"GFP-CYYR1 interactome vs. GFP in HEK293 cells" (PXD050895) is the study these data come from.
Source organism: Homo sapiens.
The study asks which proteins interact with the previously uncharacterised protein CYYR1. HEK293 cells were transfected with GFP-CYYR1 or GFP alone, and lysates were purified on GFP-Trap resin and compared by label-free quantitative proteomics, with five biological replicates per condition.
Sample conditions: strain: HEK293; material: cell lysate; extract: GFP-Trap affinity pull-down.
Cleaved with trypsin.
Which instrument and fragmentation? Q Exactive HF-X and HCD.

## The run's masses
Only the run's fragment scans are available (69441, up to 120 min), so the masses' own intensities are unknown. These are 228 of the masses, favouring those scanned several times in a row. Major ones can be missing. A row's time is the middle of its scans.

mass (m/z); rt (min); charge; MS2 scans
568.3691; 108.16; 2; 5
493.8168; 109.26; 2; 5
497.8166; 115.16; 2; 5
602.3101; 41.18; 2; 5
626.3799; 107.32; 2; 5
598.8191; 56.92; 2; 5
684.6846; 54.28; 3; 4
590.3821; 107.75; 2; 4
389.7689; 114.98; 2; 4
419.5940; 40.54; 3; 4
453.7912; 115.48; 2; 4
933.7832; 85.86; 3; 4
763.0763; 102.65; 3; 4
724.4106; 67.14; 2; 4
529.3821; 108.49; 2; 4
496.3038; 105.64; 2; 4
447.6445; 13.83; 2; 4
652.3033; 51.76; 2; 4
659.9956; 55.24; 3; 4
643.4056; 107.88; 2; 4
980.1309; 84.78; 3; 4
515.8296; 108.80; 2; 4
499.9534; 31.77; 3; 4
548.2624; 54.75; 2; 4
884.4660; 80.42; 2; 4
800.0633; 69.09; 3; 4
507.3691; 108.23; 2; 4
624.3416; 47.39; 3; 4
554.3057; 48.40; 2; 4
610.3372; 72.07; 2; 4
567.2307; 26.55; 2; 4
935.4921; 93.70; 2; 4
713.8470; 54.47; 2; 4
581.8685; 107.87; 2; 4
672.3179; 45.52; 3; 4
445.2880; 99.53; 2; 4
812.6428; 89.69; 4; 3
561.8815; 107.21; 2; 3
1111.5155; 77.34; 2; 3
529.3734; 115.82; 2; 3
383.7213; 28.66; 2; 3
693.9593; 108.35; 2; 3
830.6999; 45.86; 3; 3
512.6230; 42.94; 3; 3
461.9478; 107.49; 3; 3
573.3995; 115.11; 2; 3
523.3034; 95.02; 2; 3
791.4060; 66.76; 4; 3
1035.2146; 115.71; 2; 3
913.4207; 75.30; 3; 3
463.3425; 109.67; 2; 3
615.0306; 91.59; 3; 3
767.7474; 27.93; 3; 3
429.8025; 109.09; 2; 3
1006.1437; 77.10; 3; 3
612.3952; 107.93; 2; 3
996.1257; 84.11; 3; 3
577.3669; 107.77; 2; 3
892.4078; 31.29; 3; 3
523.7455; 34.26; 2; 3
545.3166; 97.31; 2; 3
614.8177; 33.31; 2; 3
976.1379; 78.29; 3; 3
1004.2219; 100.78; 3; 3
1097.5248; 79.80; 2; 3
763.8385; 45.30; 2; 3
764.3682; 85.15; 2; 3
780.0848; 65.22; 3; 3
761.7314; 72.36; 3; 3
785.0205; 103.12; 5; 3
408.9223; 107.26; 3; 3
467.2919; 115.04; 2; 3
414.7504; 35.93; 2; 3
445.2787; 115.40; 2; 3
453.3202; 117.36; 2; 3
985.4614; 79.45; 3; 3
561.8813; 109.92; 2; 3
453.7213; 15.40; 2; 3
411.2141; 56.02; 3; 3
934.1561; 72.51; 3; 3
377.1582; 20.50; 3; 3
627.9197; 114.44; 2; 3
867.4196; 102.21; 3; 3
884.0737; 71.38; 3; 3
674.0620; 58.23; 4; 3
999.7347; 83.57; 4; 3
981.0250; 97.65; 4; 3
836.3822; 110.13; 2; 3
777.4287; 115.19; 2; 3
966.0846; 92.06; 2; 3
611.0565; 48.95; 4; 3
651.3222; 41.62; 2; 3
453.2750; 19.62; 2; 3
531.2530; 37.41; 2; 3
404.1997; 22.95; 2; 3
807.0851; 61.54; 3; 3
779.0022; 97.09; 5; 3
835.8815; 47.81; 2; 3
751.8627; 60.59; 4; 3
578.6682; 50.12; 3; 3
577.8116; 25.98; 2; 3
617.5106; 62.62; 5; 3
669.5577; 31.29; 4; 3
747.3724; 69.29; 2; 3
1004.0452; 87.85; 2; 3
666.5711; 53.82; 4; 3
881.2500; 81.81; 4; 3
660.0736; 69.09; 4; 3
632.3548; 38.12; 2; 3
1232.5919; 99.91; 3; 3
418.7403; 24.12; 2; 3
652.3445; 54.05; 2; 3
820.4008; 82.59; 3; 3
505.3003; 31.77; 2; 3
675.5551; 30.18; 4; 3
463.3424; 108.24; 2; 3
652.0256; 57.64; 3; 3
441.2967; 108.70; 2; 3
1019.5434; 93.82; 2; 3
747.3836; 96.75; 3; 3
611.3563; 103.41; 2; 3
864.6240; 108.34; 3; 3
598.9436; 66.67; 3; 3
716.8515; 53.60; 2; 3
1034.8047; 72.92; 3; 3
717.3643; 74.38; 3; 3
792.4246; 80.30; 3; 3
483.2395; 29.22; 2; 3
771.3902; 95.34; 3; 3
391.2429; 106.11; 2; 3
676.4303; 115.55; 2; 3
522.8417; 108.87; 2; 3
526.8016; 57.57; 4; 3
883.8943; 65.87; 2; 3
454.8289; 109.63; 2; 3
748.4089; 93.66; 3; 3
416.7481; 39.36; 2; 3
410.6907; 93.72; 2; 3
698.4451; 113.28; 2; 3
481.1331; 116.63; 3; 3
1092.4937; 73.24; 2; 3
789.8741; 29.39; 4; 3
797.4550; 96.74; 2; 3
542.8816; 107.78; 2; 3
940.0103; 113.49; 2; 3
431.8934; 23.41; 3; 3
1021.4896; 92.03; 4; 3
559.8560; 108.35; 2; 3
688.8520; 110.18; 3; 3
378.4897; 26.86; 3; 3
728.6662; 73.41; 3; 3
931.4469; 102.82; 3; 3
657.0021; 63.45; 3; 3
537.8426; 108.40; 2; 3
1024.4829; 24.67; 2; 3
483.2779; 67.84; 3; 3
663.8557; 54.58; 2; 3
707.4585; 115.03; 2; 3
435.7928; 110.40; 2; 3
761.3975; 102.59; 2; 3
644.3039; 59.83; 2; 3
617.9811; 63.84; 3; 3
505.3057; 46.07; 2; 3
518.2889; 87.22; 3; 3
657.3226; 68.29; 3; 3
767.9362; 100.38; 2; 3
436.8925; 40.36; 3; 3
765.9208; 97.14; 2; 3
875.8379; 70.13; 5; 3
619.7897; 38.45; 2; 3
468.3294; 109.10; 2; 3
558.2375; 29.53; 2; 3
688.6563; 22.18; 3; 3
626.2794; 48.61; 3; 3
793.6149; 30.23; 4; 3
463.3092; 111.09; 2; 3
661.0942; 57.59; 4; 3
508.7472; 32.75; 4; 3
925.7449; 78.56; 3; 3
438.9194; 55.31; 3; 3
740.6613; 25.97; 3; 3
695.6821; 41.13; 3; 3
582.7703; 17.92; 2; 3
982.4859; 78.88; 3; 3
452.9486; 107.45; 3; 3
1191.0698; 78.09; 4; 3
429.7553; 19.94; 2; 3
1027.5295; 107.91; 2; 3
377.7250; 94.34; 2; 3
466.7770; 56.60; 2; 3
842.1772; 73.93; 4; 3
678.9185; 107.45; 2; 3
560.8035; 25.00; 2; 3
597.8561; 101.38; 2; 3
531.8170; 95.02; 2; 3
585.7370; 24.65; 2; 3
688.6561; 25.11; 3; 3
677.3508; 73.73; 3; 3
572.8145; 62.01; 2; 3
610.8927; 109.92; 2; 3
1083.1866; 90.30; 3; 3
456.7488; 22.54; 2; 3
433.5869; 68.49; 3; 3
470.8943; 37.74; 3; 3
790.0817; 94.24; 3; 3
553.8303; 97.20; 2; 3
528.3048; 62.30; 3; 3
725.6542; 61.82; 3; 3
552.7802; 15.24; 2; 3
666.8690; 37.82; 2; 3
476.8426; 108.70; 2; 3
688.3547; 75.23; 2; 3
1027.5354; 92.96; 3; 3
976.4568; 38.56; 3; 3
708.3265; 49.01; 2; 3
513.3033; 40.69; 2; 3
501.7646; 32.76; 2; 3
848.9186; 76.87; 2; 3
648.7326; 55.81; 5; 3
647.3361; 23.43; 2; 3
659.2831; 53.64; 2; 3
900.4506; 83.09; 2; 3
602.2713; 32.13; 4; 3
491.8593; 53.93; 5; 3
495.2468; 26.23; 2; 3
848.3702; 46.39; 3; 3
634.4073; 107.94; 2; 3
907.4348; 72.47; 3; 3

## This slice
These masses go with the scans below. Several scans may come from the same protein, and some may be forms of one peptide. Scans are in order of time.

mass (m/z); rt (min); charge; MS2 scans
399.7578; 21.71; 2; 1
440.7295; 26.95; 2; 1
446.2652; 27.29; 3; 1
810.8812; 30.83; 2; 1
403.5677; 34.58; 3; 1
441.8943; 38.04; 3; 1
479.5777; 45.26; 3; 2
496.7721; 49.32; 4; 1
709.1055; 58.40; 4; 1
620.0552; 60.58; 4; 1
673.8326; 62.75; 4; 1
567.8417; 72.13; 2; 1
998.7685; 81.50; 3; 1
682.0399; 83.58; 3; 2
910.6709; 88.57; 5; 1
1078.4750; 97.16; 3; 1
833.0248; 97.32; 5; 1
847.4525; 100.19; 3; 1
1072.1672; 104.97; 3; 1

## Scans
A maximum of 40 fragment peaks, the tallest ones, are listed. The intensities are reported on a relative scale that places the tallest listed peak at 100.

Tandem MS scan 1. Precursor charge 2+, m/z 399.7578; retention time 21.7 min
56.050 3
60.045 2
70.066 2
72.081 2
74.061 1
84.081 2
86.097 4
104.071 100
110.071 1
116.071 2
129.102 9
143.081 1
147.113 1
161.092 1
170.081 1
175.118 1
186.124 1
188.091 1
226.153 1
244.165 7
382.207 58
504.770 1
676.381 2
Putative peptide: IKVVDPK
Conf.: 0.90
Protein: NHL repeat-containing protein 2 (NHLRC2, Q8NBF2)
Peak labels: 70.066 -> immonium P, 72.081 -> immonium V, 84.081 -> immonium K-NH3, 86.097 -> immonium L/I, 129.102 -> y1-H2O, 147.113 -> y1, 226.153 -> y2-H2O, 244.165 -> y2

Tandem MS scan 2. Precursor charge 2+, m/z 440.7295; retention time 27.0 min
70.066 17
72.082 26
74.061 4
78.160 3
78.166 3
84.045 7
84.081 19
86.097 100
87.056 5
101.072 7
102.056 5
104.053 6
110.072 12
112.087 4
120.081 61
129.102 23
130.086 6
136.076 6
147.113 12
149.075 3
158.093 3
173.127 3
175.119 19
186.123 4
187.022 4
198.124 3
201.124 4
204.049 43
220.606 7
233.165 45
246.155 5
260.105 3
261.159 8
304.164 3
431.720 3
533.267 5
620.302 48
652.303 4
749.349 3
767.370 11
Putative peptide: LFSTQER
Conf.: 0.99
Protein: Probable inactive tRNA-specific adenosine deaminase-like protein 3 (ADAT3, Q96EY9)
Peak labels: 74.061 -> immonium T, 84.045 -> immonium E-H2O, 86.097 -> immonium L/I, 101.072 -> immonium Q, 102.056 -> immonium E, 112.087 -> immonium R-NH3, 120.081 -> immonium F, 158.093 -> y1-NH3, 175.119 -> y1, 233.165 -> a2, 261.159 -> b2, 304.164 -> y2, 431.720 -> precursor-H2O 2+, 533.267 -> y4, 620.302 -> y5, 749.349 -> y6-H2O, 767.370 -> y6

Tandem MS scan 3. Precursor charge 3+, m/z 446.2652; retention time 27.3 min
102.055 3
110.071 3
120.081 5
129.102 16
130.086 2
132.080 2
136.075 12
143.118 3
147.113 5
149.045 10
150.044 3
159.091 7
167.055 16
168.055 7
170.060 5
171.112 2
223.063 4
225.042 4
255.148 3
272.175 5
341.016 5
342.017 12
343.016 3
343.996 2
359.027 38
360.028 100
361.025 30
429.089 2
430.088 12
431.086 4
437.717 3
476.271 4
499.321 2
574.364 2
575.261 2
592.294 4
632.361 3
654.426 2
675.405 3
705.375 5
Putative peptide: KAVISYTEGLKK
Conf.: 0.90
Protein: Tetratricopeptide repeat protein 4 (TTC4, O95801)
Peak labels: 102.055 -> immonium E, 129.102 -> y1-H2O, 130.086 -> y1-NH3, 136.075 -> immonium Y, 147.113 -> y1, 499.321 -> b5, 574.364 -> y5, 675.405 -> y6

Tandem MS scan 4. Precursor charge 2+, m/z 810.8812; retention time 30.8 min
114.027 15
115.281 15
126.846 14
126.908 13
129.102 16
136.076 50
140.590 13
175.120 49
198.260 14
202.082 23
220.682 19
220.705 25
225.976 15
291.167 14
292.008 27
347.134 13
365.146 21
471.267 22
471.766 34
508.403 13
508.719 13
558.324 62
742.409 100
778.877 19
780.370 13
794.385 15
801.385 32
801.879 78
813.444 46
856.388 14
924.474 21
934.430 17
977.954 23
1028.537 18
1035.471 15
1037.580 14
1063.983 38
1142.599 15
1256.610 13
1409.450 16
Putative peptide: NSYNNSQAPSPGLGSK
Conf.: 0.99
Protein: AF4/FMR2 family member 4 (AFF4, Q9UHB7)
Peak labels: 129.102 -> y1-H2O, 136.076 -> immonium Y, 202.082 -> b2, 291.167 -> y3, 347.134 -> b3-H2O, 365.146 -> b3, 558.324 -> y6, 742.409 -> y8, 801.879 -> precursor-H2O 2+, 813.444 -> y9, 924.474 -> y10-NH3, 1028.537 -> y11, 1256.610 -> y13

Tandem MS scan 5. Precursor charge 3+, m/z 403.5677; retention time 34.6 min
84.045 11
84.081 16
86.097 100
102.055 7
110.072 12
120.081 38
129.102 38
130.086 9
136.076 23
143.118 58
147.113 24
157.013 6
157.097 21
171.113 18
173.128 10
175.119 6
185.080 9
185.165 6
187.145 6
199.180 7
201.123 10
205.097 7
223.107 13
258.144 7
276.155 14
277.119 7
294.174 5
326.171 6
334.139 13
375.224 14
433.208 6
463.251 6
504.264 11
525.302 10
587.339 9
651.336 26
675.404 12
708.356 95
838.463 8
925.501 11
Putative peptide: AVISYTEGLKK
Conf.: 0.99
Protein: Tetratricopeptide repeat protein 4 (TTC4, O95801)
Peak labels: 84.045 -> immonium E-H2O, 84.081 -> immonium K-NH3, 86.097 -> immonium L/I, 102.055 -> immonium E, 129.102 -> y1-H2O, 130.086 -> y1-NH3, 136.076 -> immonium Y, 143.118 -> a2, 147.113 -> y1, 171.113 -> b2, 463.251 -> y8 2+, 675.404 -> y6, 838.463 -> y7, 925.501 -> y8
Looks chimeric with: VGFEVEK/2 at m/z 404.22, with 157.097 -> b2, 276.155 -> y2, 375.224 -> y3, 433.208 -> b4, 504.264 -> y4, 651.336 -> y5, 708.356 -> y6

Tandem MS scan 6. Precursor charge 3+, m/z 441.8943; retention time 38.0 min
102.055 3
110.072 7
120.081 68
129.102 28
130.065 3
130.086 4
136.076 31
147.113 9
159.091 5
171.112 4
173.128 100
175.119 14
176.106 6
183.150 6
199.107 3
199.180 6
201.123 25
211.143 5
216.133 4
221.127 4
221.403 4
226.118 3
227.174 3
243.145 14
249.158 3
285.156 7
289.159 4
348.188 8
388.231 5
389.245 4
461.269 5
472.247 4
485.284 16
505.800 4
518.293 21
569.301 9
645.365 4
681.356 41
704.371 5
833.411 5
Putative peptide: FTNKEWETIR
Conf.: 0.99
Protein: L-aminoadipate-semialdehyde dehydrogenase-phosphopantetheinyl transferase (AASDHPPT, Q9NRN7)
Peak labels: 102.055 -> immonium E, 120.081 -> immonium F, 159.091 -> immonium W, 175.119 -> y1, 221.127 -> a2, 389.245 -> y3, 472.247 -> y7-H2O 2+, 518.293 -> y4, 704.371 -> y5, 833.411 -> y6

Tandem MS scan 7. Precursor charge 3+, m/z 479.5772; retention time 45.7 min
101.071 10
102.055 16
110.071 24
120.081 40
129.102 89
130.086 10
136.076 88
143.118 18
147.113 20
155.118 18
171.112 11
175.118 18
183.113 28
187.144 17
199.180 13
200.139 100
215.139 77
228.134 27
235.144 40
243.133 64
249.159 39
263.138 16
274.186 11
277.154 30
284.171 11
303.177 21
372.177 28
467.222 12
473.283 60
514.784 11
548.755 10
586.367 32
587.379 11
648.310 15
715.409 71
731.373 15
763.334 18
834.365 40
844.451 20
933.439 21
Putative peptide: NLLYVADSYNHK
Conf.: 0.99
Protein: NHL repeat-containing protein 2 (NHLRC2, Q8NBF2)
Peak labels: 110.071 -> immonium H, 129.102 -> y1-H2O, 130.086 -> y1-NH3, 136.076 -> immonium Y, 147.113 -> y1, 200.139 -> a2, 228.134 -> b2, 284.171 -> y2, 467.222 -> y8 2+, 548.755 -> y9 2+, 648.310 -> y5, 763.334 -> y6, 834.365 -> y7, 933.439 -> y8
Looks chimeric with: LEELGLAGR/2 at m/z 479.27, with 175.118 -> y1, 243.133 -> b2, 303.177 -> y3, 372.177 -> b3, 473.283 -> y5, 586.367 -> y6, 715.409 -> y7, 844.451 -> y8

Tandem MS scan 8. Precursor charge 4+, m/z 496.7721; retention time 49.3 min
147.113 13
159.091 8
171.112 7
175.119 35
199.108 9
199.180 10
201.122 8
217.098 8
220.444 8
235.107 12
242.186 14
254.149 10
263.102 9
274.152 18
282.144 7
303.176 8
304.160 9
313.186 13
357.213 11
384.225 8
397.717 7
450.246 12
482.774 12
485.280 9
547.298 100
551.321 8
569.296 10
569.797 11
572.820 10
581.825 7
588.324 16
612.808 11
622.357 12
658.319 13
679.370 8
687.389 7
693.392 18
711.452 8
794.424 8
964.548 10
Putative peptide: LKDPEKGPVPTFQPFQR
Conf.: 0.99
Protein: Negative elongation factor E (NELFE, P18615)
Peak labels: 171.112 -> PT-CO internal, 175.119 -> y1, 199.108 -> PT internal, 242.186 -> b2, 254.149 -> GPV internal, 274.152 -> y4 2+, 303.176 -> y2, 357.213 -> b3, 450.246 -> y3, 482.774 -> b9 2+, 547.298 -> y4, 572.820 -> b11-H2O 2+, 581.825 -> b11 2+, 693.392 -> b6-H2O, 964.548 -> b9

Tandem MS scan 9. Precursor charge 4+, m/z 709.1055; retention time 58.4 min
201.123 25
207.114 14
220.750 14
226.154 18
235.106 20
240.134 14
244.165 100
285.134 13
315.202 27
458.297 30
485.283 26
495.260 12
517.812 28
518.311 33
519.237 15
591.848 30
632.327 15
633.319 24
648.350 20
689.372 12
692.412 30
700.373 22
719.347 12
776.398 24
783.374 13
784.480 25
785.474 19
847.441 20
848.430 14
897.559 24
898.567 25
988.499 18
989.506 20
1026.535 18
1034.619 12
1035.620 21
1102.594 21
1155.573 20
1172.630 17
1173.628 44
Putative peptide: VEKIDDFKAEDFQIEGYNPHPTIK
Conf.: 0.90
Protein: Thymidylate synthase (TYMS, P04818)
Peak labels: 201.123 -> a2, 458.297 -> y4, 692.412 -> y6, 719.347 -> b12 2+, 783.374 -> b13 2+, 1026.535 -> y9, 1155.573 -> y10

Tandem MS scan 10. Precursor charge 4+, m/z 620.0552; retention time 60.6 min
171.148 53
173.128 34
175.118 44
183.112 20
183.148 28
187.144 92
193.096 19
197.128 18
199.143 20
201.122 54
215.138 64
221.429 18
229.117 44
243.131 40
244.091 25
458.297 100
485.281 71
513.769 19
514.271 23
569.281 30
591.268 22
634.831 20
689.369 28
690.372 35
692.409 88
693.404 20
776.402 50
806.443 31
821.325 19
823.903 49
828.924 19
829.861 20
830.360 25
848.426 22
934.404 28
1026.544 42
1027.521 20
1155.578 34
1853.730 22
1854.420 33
Compared with scan 9, this peptide measures about 356.20 Da lighter. Recurring here: scan 9's y4, y6, y9 and y10.
Putative peptide: IDDFKAEDFQIEGYNPHPTIK
Conf.: 0.90
Protein: Thymidylate synthase (TYMS, P04818)
Peak labels: 201.122 -> a2, 229.117 -> b2, 458.297 -> y4, 513.769 -> y9 2+, 514.271 -> y9 2+ isotope, 569.281 -> y10-H2O 2+, 634.831 -> y11 2+, 692.409 -> y6, 806.443 -> y7, 934.404 -> b8, 1026.544 -> y9, 1155.578 -> y10

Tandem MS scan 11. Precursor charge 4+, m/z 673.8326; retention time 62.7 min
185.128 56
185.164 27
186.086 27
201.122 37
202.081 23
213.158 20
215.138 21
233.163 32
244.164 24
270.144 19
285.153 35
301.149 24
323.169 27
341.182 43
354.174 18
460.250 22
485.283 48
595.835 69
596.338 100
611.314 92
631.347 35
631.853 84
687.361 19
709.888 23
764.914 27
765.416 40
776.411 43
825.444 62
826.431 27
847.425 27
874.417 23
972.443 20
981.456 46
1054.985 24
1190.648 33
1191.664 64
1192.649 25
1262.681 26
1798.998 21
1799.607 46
Putative peptide: QRPQGGDFMRFLPMFLSDNPNPK
Conf.: 0.60
Competing matches: something else - 0.40
Protein: NPC intracellular cholesterol transporter 1 (NPC1, O15118), if the peptide is right
Peak labels: 244.164 -> y2, 285.153 -> y5 2+, 341.182 -> y3-NH3, 1054.985 -> y18-NH3 2+

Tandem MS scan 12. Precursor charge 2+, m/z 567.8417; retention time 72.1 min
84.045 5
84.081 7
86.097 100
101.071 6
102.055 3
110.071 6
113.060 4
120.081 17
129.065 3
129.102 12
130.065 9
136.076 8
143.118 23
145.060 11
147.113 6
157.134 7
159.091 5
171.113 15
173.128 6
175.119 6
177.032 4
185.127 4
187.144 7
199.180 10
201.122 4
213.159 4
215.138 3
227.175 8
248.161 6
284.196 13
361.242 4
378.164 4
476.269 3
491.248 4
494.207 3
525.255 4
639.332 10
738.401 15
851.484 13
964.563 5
Putative peptide: GIILVYDITK
Conf.: 0.99
Protein: Ras-related protein Rab-12 (RAB12, Q6IQ22)
Peak labels: 84.081 -> immonium K-NH3, 86.097 -> immonium L/I, 129.102 -> y1-H2O, 136.076 -> immonium Y, 143.118 -> a2, 147.113 -> y1, 171.113 -> b2, 187.144 -> IT-CO internal, 199.180 -> II-CO internal, 213.159 -> LV internal, 215.138 -> IT internal, 227.175 -> II internal, 248.161 -> y2, 284.196 -> b3, 361.242 -> y3, 378.164 -> VYD internal, 476.269 -> y4, 491.248 -> LVYD internal, 639.332 -> y5, 738.401 -> y6, 851.484 -> y7, 964.563 -> y8

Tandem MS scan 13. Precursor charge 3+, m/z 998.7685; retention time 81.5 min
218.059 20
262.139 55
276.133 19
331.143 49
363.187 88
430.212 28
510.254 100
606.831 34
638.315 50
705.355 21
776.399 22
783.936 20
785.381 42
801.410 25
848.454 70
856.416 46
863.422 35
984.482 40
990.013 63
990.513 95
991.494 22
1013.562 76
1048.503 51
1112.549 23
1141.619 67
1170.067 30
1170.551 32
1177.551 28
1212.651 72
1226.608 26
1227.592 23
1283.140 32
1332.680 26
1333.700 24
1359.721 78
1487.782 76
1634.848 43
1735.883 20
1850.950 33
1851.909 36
Putative peptide: TSDSYGFKEEYESFFEGQSASWDVAK
Conf.: 0.60
Competing matches: something else - 0.40
Protein: Receptor-type tyrosine-protein phosphatase kappa (PTPRK, Q15262), if the peptide is right
Peak labels: 705.355 -> y6, 776.399 -> y7, 863.422 -> y8, 991.494 -> y9, 1048.503 -> y10, 1177.551 -> y11
Looks chimeric with: SVDETLRLVQAFQFTDK/2 at m/z 999.02, with 262.139 -> y2, 363.187 -> y3, 510.254 -> y4, 638.315 -> y5, 785.381 -> y6, 801.410 -> b7, 856.416 -> y7, 984.482 -> y8, 1013.562 -> b9, 1141.619 -> b10, 1212.651 -> b11, 1359.721 -> b12, 1487.782 -> b13, 1634.848 -> b14

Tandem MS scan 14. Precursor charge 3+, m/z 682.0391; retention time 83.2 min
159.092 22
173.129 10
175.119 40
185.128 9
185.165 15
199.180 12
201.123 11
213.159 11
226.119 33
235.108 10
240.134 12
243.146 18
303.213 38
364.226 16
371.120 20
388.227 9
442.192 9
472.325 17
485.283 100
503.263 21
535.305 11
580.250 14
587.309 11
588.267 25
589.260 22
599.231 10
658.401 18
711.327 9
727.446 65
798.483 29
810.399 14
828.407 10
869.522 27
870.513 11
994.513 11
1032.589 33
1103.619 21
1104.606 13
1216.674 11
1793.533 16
Putative peptide: QSGDVELVLAYAAPVLDKR
Conf.: 0.99
Protein: Probable inactive tRNA-specific adenosine deaminase-like protein 3 (ADAT3, Q96EY9)
Peak labels: 175.119 -> y1, 185.128 -> LA internal, 185.165 -> LV-CO internal, 213.159 -> LV internal, 235.108 -> AY internal, 240.134 -> AAP internal, 303.213 -> y2, 364.226 -> y6 2+, 371.120 -> b4-NH3, 599.231 -> b6-NH3, 711.327 -> b7-H2O, 727.446 -> y6, 798.483 -> y7, 810.399 -> b8-H2O, 828.407 -> b8, 869.522 -> y8, 994.513 -> b10-H2O, 1032.589 -> y9, 1103.619 -> y10

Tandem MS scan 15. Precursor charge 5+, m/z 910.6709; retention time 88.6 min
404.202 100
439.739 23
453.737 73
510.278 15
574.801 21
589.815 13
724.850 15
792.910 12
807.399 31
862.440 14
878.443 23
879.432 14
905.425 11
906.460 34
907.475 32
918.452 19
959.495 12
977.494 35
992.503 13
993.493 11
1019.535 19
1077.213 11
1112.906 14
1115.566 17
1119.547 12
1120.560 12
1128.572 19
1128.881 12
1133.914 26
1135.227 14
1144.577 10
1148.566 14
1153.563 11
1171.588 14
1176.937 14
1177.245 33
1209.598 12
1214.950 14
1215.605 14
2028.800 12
Putative peptide: no peptide assigned

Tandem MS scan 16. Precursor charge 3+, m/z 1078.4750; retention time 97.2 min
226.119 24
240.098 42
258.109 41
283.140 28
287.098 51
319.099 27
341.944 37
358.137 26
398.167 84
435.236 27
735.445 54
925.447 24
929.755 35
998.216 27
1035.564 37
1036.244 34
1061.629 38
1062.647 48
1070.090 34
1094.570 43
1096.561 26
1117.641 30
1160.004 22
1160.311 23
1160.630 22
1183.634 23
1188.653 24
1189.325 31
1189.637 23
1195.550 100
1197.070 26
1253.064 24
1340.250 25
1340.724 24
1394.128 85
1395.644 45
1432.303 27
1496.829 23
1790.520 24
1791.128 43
Putative peptide: (ac)-M(ox)EQPGQDPTSDDVMDSFLEKFQSQPYR
Conf.: 0.60
Competing matches: something else - 0.40
Protein: Tetratricopeptide repeat protein 4 (TTC4, O95801), if the peptide is right
Peak labels: 283.140 -> QPG internal, 319.099 -> b2, 398.167 -> PGQD internal, 435.236 -> y3, 925.447 -> y7, 929.755 -> y24 3+, 1195.550 -> y20 2+, 1253.064 -> y21 2+, 1394.128 -> y24 2+

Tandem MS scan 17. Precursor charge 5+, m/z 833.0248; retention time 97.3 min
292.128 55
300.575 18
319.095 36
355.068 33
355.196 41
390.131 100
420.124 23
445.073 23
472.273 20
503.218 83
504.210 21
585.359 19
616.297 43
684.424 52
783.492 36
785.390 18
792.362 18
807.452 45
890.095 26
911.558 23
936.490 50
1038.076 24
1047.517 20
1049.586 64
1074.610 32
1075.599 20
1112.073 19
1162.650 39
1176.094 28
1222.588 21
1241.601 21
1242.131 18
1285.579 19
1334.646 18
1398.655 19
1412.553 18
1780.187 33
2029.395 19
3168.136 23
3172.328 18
Putative peptide: ILVLDDTNHERERLEQLFEMADQYQYQVVLVEPK
Conf.: 0.90
Protein: 2',3'-cyclic-nucleotide 3'-phosphodiesterase (CNP, P09543)
Peak labels: 355.196 -> y3-H2O, 472.273 -> y4, 585.359 -> y5, 684.424 -> y6, 783.492 -> y7, 890.095 -> b22 3+, 911.558 -> y8, 1047.517 -> y25 3+, 1074.610 -> y9, 1176.094 -> b19 2+, 1334.646 -> b22 2+

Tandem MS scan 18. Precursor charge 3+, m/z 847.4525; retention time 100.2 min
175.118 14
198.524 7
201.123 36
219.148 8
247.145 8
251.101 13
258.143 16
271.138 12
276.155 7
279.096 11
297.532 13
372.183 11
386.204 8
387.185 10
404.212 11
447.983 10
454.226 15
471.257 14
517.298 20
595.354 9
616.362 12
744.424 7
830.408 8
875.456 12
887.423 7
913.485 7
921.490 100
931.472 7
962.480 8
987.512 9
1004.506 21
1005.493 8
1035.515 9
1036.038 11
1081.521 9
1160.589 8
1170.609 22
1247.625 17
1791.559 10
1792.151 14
Putative peptide: SLGNVLDPRDIISGVEMQVLQEK
Conf.: 0.99
Protein: Valine--tRNA ligase, mitochondrial (VARS2, Q5ST30)
Peak labels: 201.123 -> b2, 258.143 -> b3, 271.138 -> GNV internal, 276.155 -> y2, 372.183 -> b4, 386.204 -> y3-H2O, 387.185 -> y3-NH3, 404.212 -> y3, 454.226 -> b5-NH3, 471.257 -> b5, 517.298 -> y4, 595.354 -> PRDII internal, 616.362 -> y5, 744.424 -> y6, 875.456 -> y7, 921.490 -> y16 2+, 1004.506 -> y8, 1160.589 -> y10, 1170.609 -> y21 2+, 1247.625 -> y11

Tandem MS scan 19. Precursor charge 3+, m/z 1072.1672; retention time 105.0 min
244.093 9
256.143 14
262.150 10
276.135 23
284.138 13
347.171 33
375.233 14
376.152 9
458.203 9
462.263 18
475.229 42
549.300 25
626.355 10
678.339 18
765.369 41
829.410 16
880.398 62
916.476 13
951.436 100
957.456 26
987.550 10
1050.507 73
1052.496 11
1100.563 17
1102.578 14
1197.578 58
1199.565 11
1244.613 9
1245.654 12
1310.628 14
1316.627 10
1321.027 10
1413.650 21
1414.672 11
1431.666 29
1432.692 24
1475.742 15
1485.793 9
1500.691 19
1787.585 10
Putative peptide: AGFAQPSGLSLASEDPWSCLFVADSESSTVR
Conf.: 0.99
Protein: NHL repeat-containing protein 2 (NHLRC2, Q8NBF2)
Peak labels: 256.143 -> PW-CO internal, 276.135 -> b3, 284.138 -> PW internal, 347.171 -> b4, 375.233 -> y3, 458.203 -> b5-NH3, 462.263 -> y4, 475.229 -> b5, 549.300 -> y5, 678.339 -> y6, 765.369 -> y7, 829.410 -> b9, 880.398 -> y8, 951.436 -> y9, 1050.507 -> y10, 1100.563 -> b12, 1197.578 -> y11, 1310.628 -> y12, 1316.627 -> b14, 1413.650 -> y13, 1414.672 -> b15-NH3, 1431.666 -> b15, 1500.691 -> y14

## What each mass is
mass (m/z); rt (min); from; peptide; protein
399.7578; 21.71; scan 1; IKVVDPK; NHLRC2
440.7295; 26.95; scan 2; LFSTQER; ADAT3
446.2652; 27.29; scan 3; KAVISYTEGLKK; TTC4
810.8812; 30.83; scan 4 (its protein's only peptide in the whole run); NSYNNSQAPSPGLGSK; AFF4 (rests on one peptide)
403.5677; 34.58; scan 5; AVISYTEGLKK; TTC4
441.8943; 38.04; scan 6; FTNKEWETIR; AASDHPPT
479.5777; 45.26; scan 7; NLLYVADSYNHK; NHLRC2
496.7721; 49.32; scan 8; LKDPEKGPVPTFQPFQR; NELFE
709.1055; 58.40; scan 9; VEKIDDFKAEDFQIEGYNPHPTIK; TYMS
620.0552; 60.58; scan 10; IDDFKAEDFQIEGYNPHPTIK; TYMS
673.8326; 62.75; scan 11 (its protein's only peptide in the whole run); QRPQGGDFMRFLPMFLSDNPNPK (uncertain); NPC1, if the peptide is right (rests on one peptide)
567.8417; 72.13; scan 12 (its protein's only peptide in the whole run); GIILVYDITK; RAB12 (rests on one peptide)
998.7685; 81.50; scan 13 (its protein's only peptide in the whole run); TSDSYGFKEEYESFFEGQSASWDVAK (uncertain); PTPRK, if the peptide is right (rests on one peptide)
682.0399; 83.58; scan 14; QSGDVELVLAYAAPVLDKR; ADAT3
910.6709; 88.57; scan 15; unlabelled; -
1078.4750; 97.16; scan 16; (ac)-M(ox)EQPGQDPTSDDVMDSFLEKFQSQPYR (uncertain); TTC4, if the peptide is right
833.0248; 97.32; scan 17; ILVLDDTNHERERLEQLFEMADQYQYQVVLVEPK; CNP
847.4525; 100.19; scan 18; SLGNVLDPRDIISGVEMQVLQEK; VARS2
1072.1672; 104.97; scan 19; AGFAQPSGLSLASEDPWSCLFVADSESSTVR; NHLRC2

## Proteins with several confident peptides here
- Scans 1, 7 and 19: 3 peptides of NHL repeat-containing protein 2 (NHLRC2, Q8NBF2). These scans cover residues 407-437 and 487-505 of its 726 residues.
- Scans 2 and 14: 2 peptides of Probable inactive tRNA-specific adenosine deaminase-like protein 3 (ADAT3, Q96EY9). These scans cover residues 36-54 and 164-170 of its 351 residues.
- Scans 3 and 5: 2 peptides of Tetratricopeptide repeat protein 4 (TTC4, O95801). These scans cover residues 97-108 of its 387 residues. Scan 16 may belong here too.
- Scans 9 and 10: 2 peptides of Thymidylate synthase (TYMS, P04818). These scans cover residues 285-308 of its 313 residues.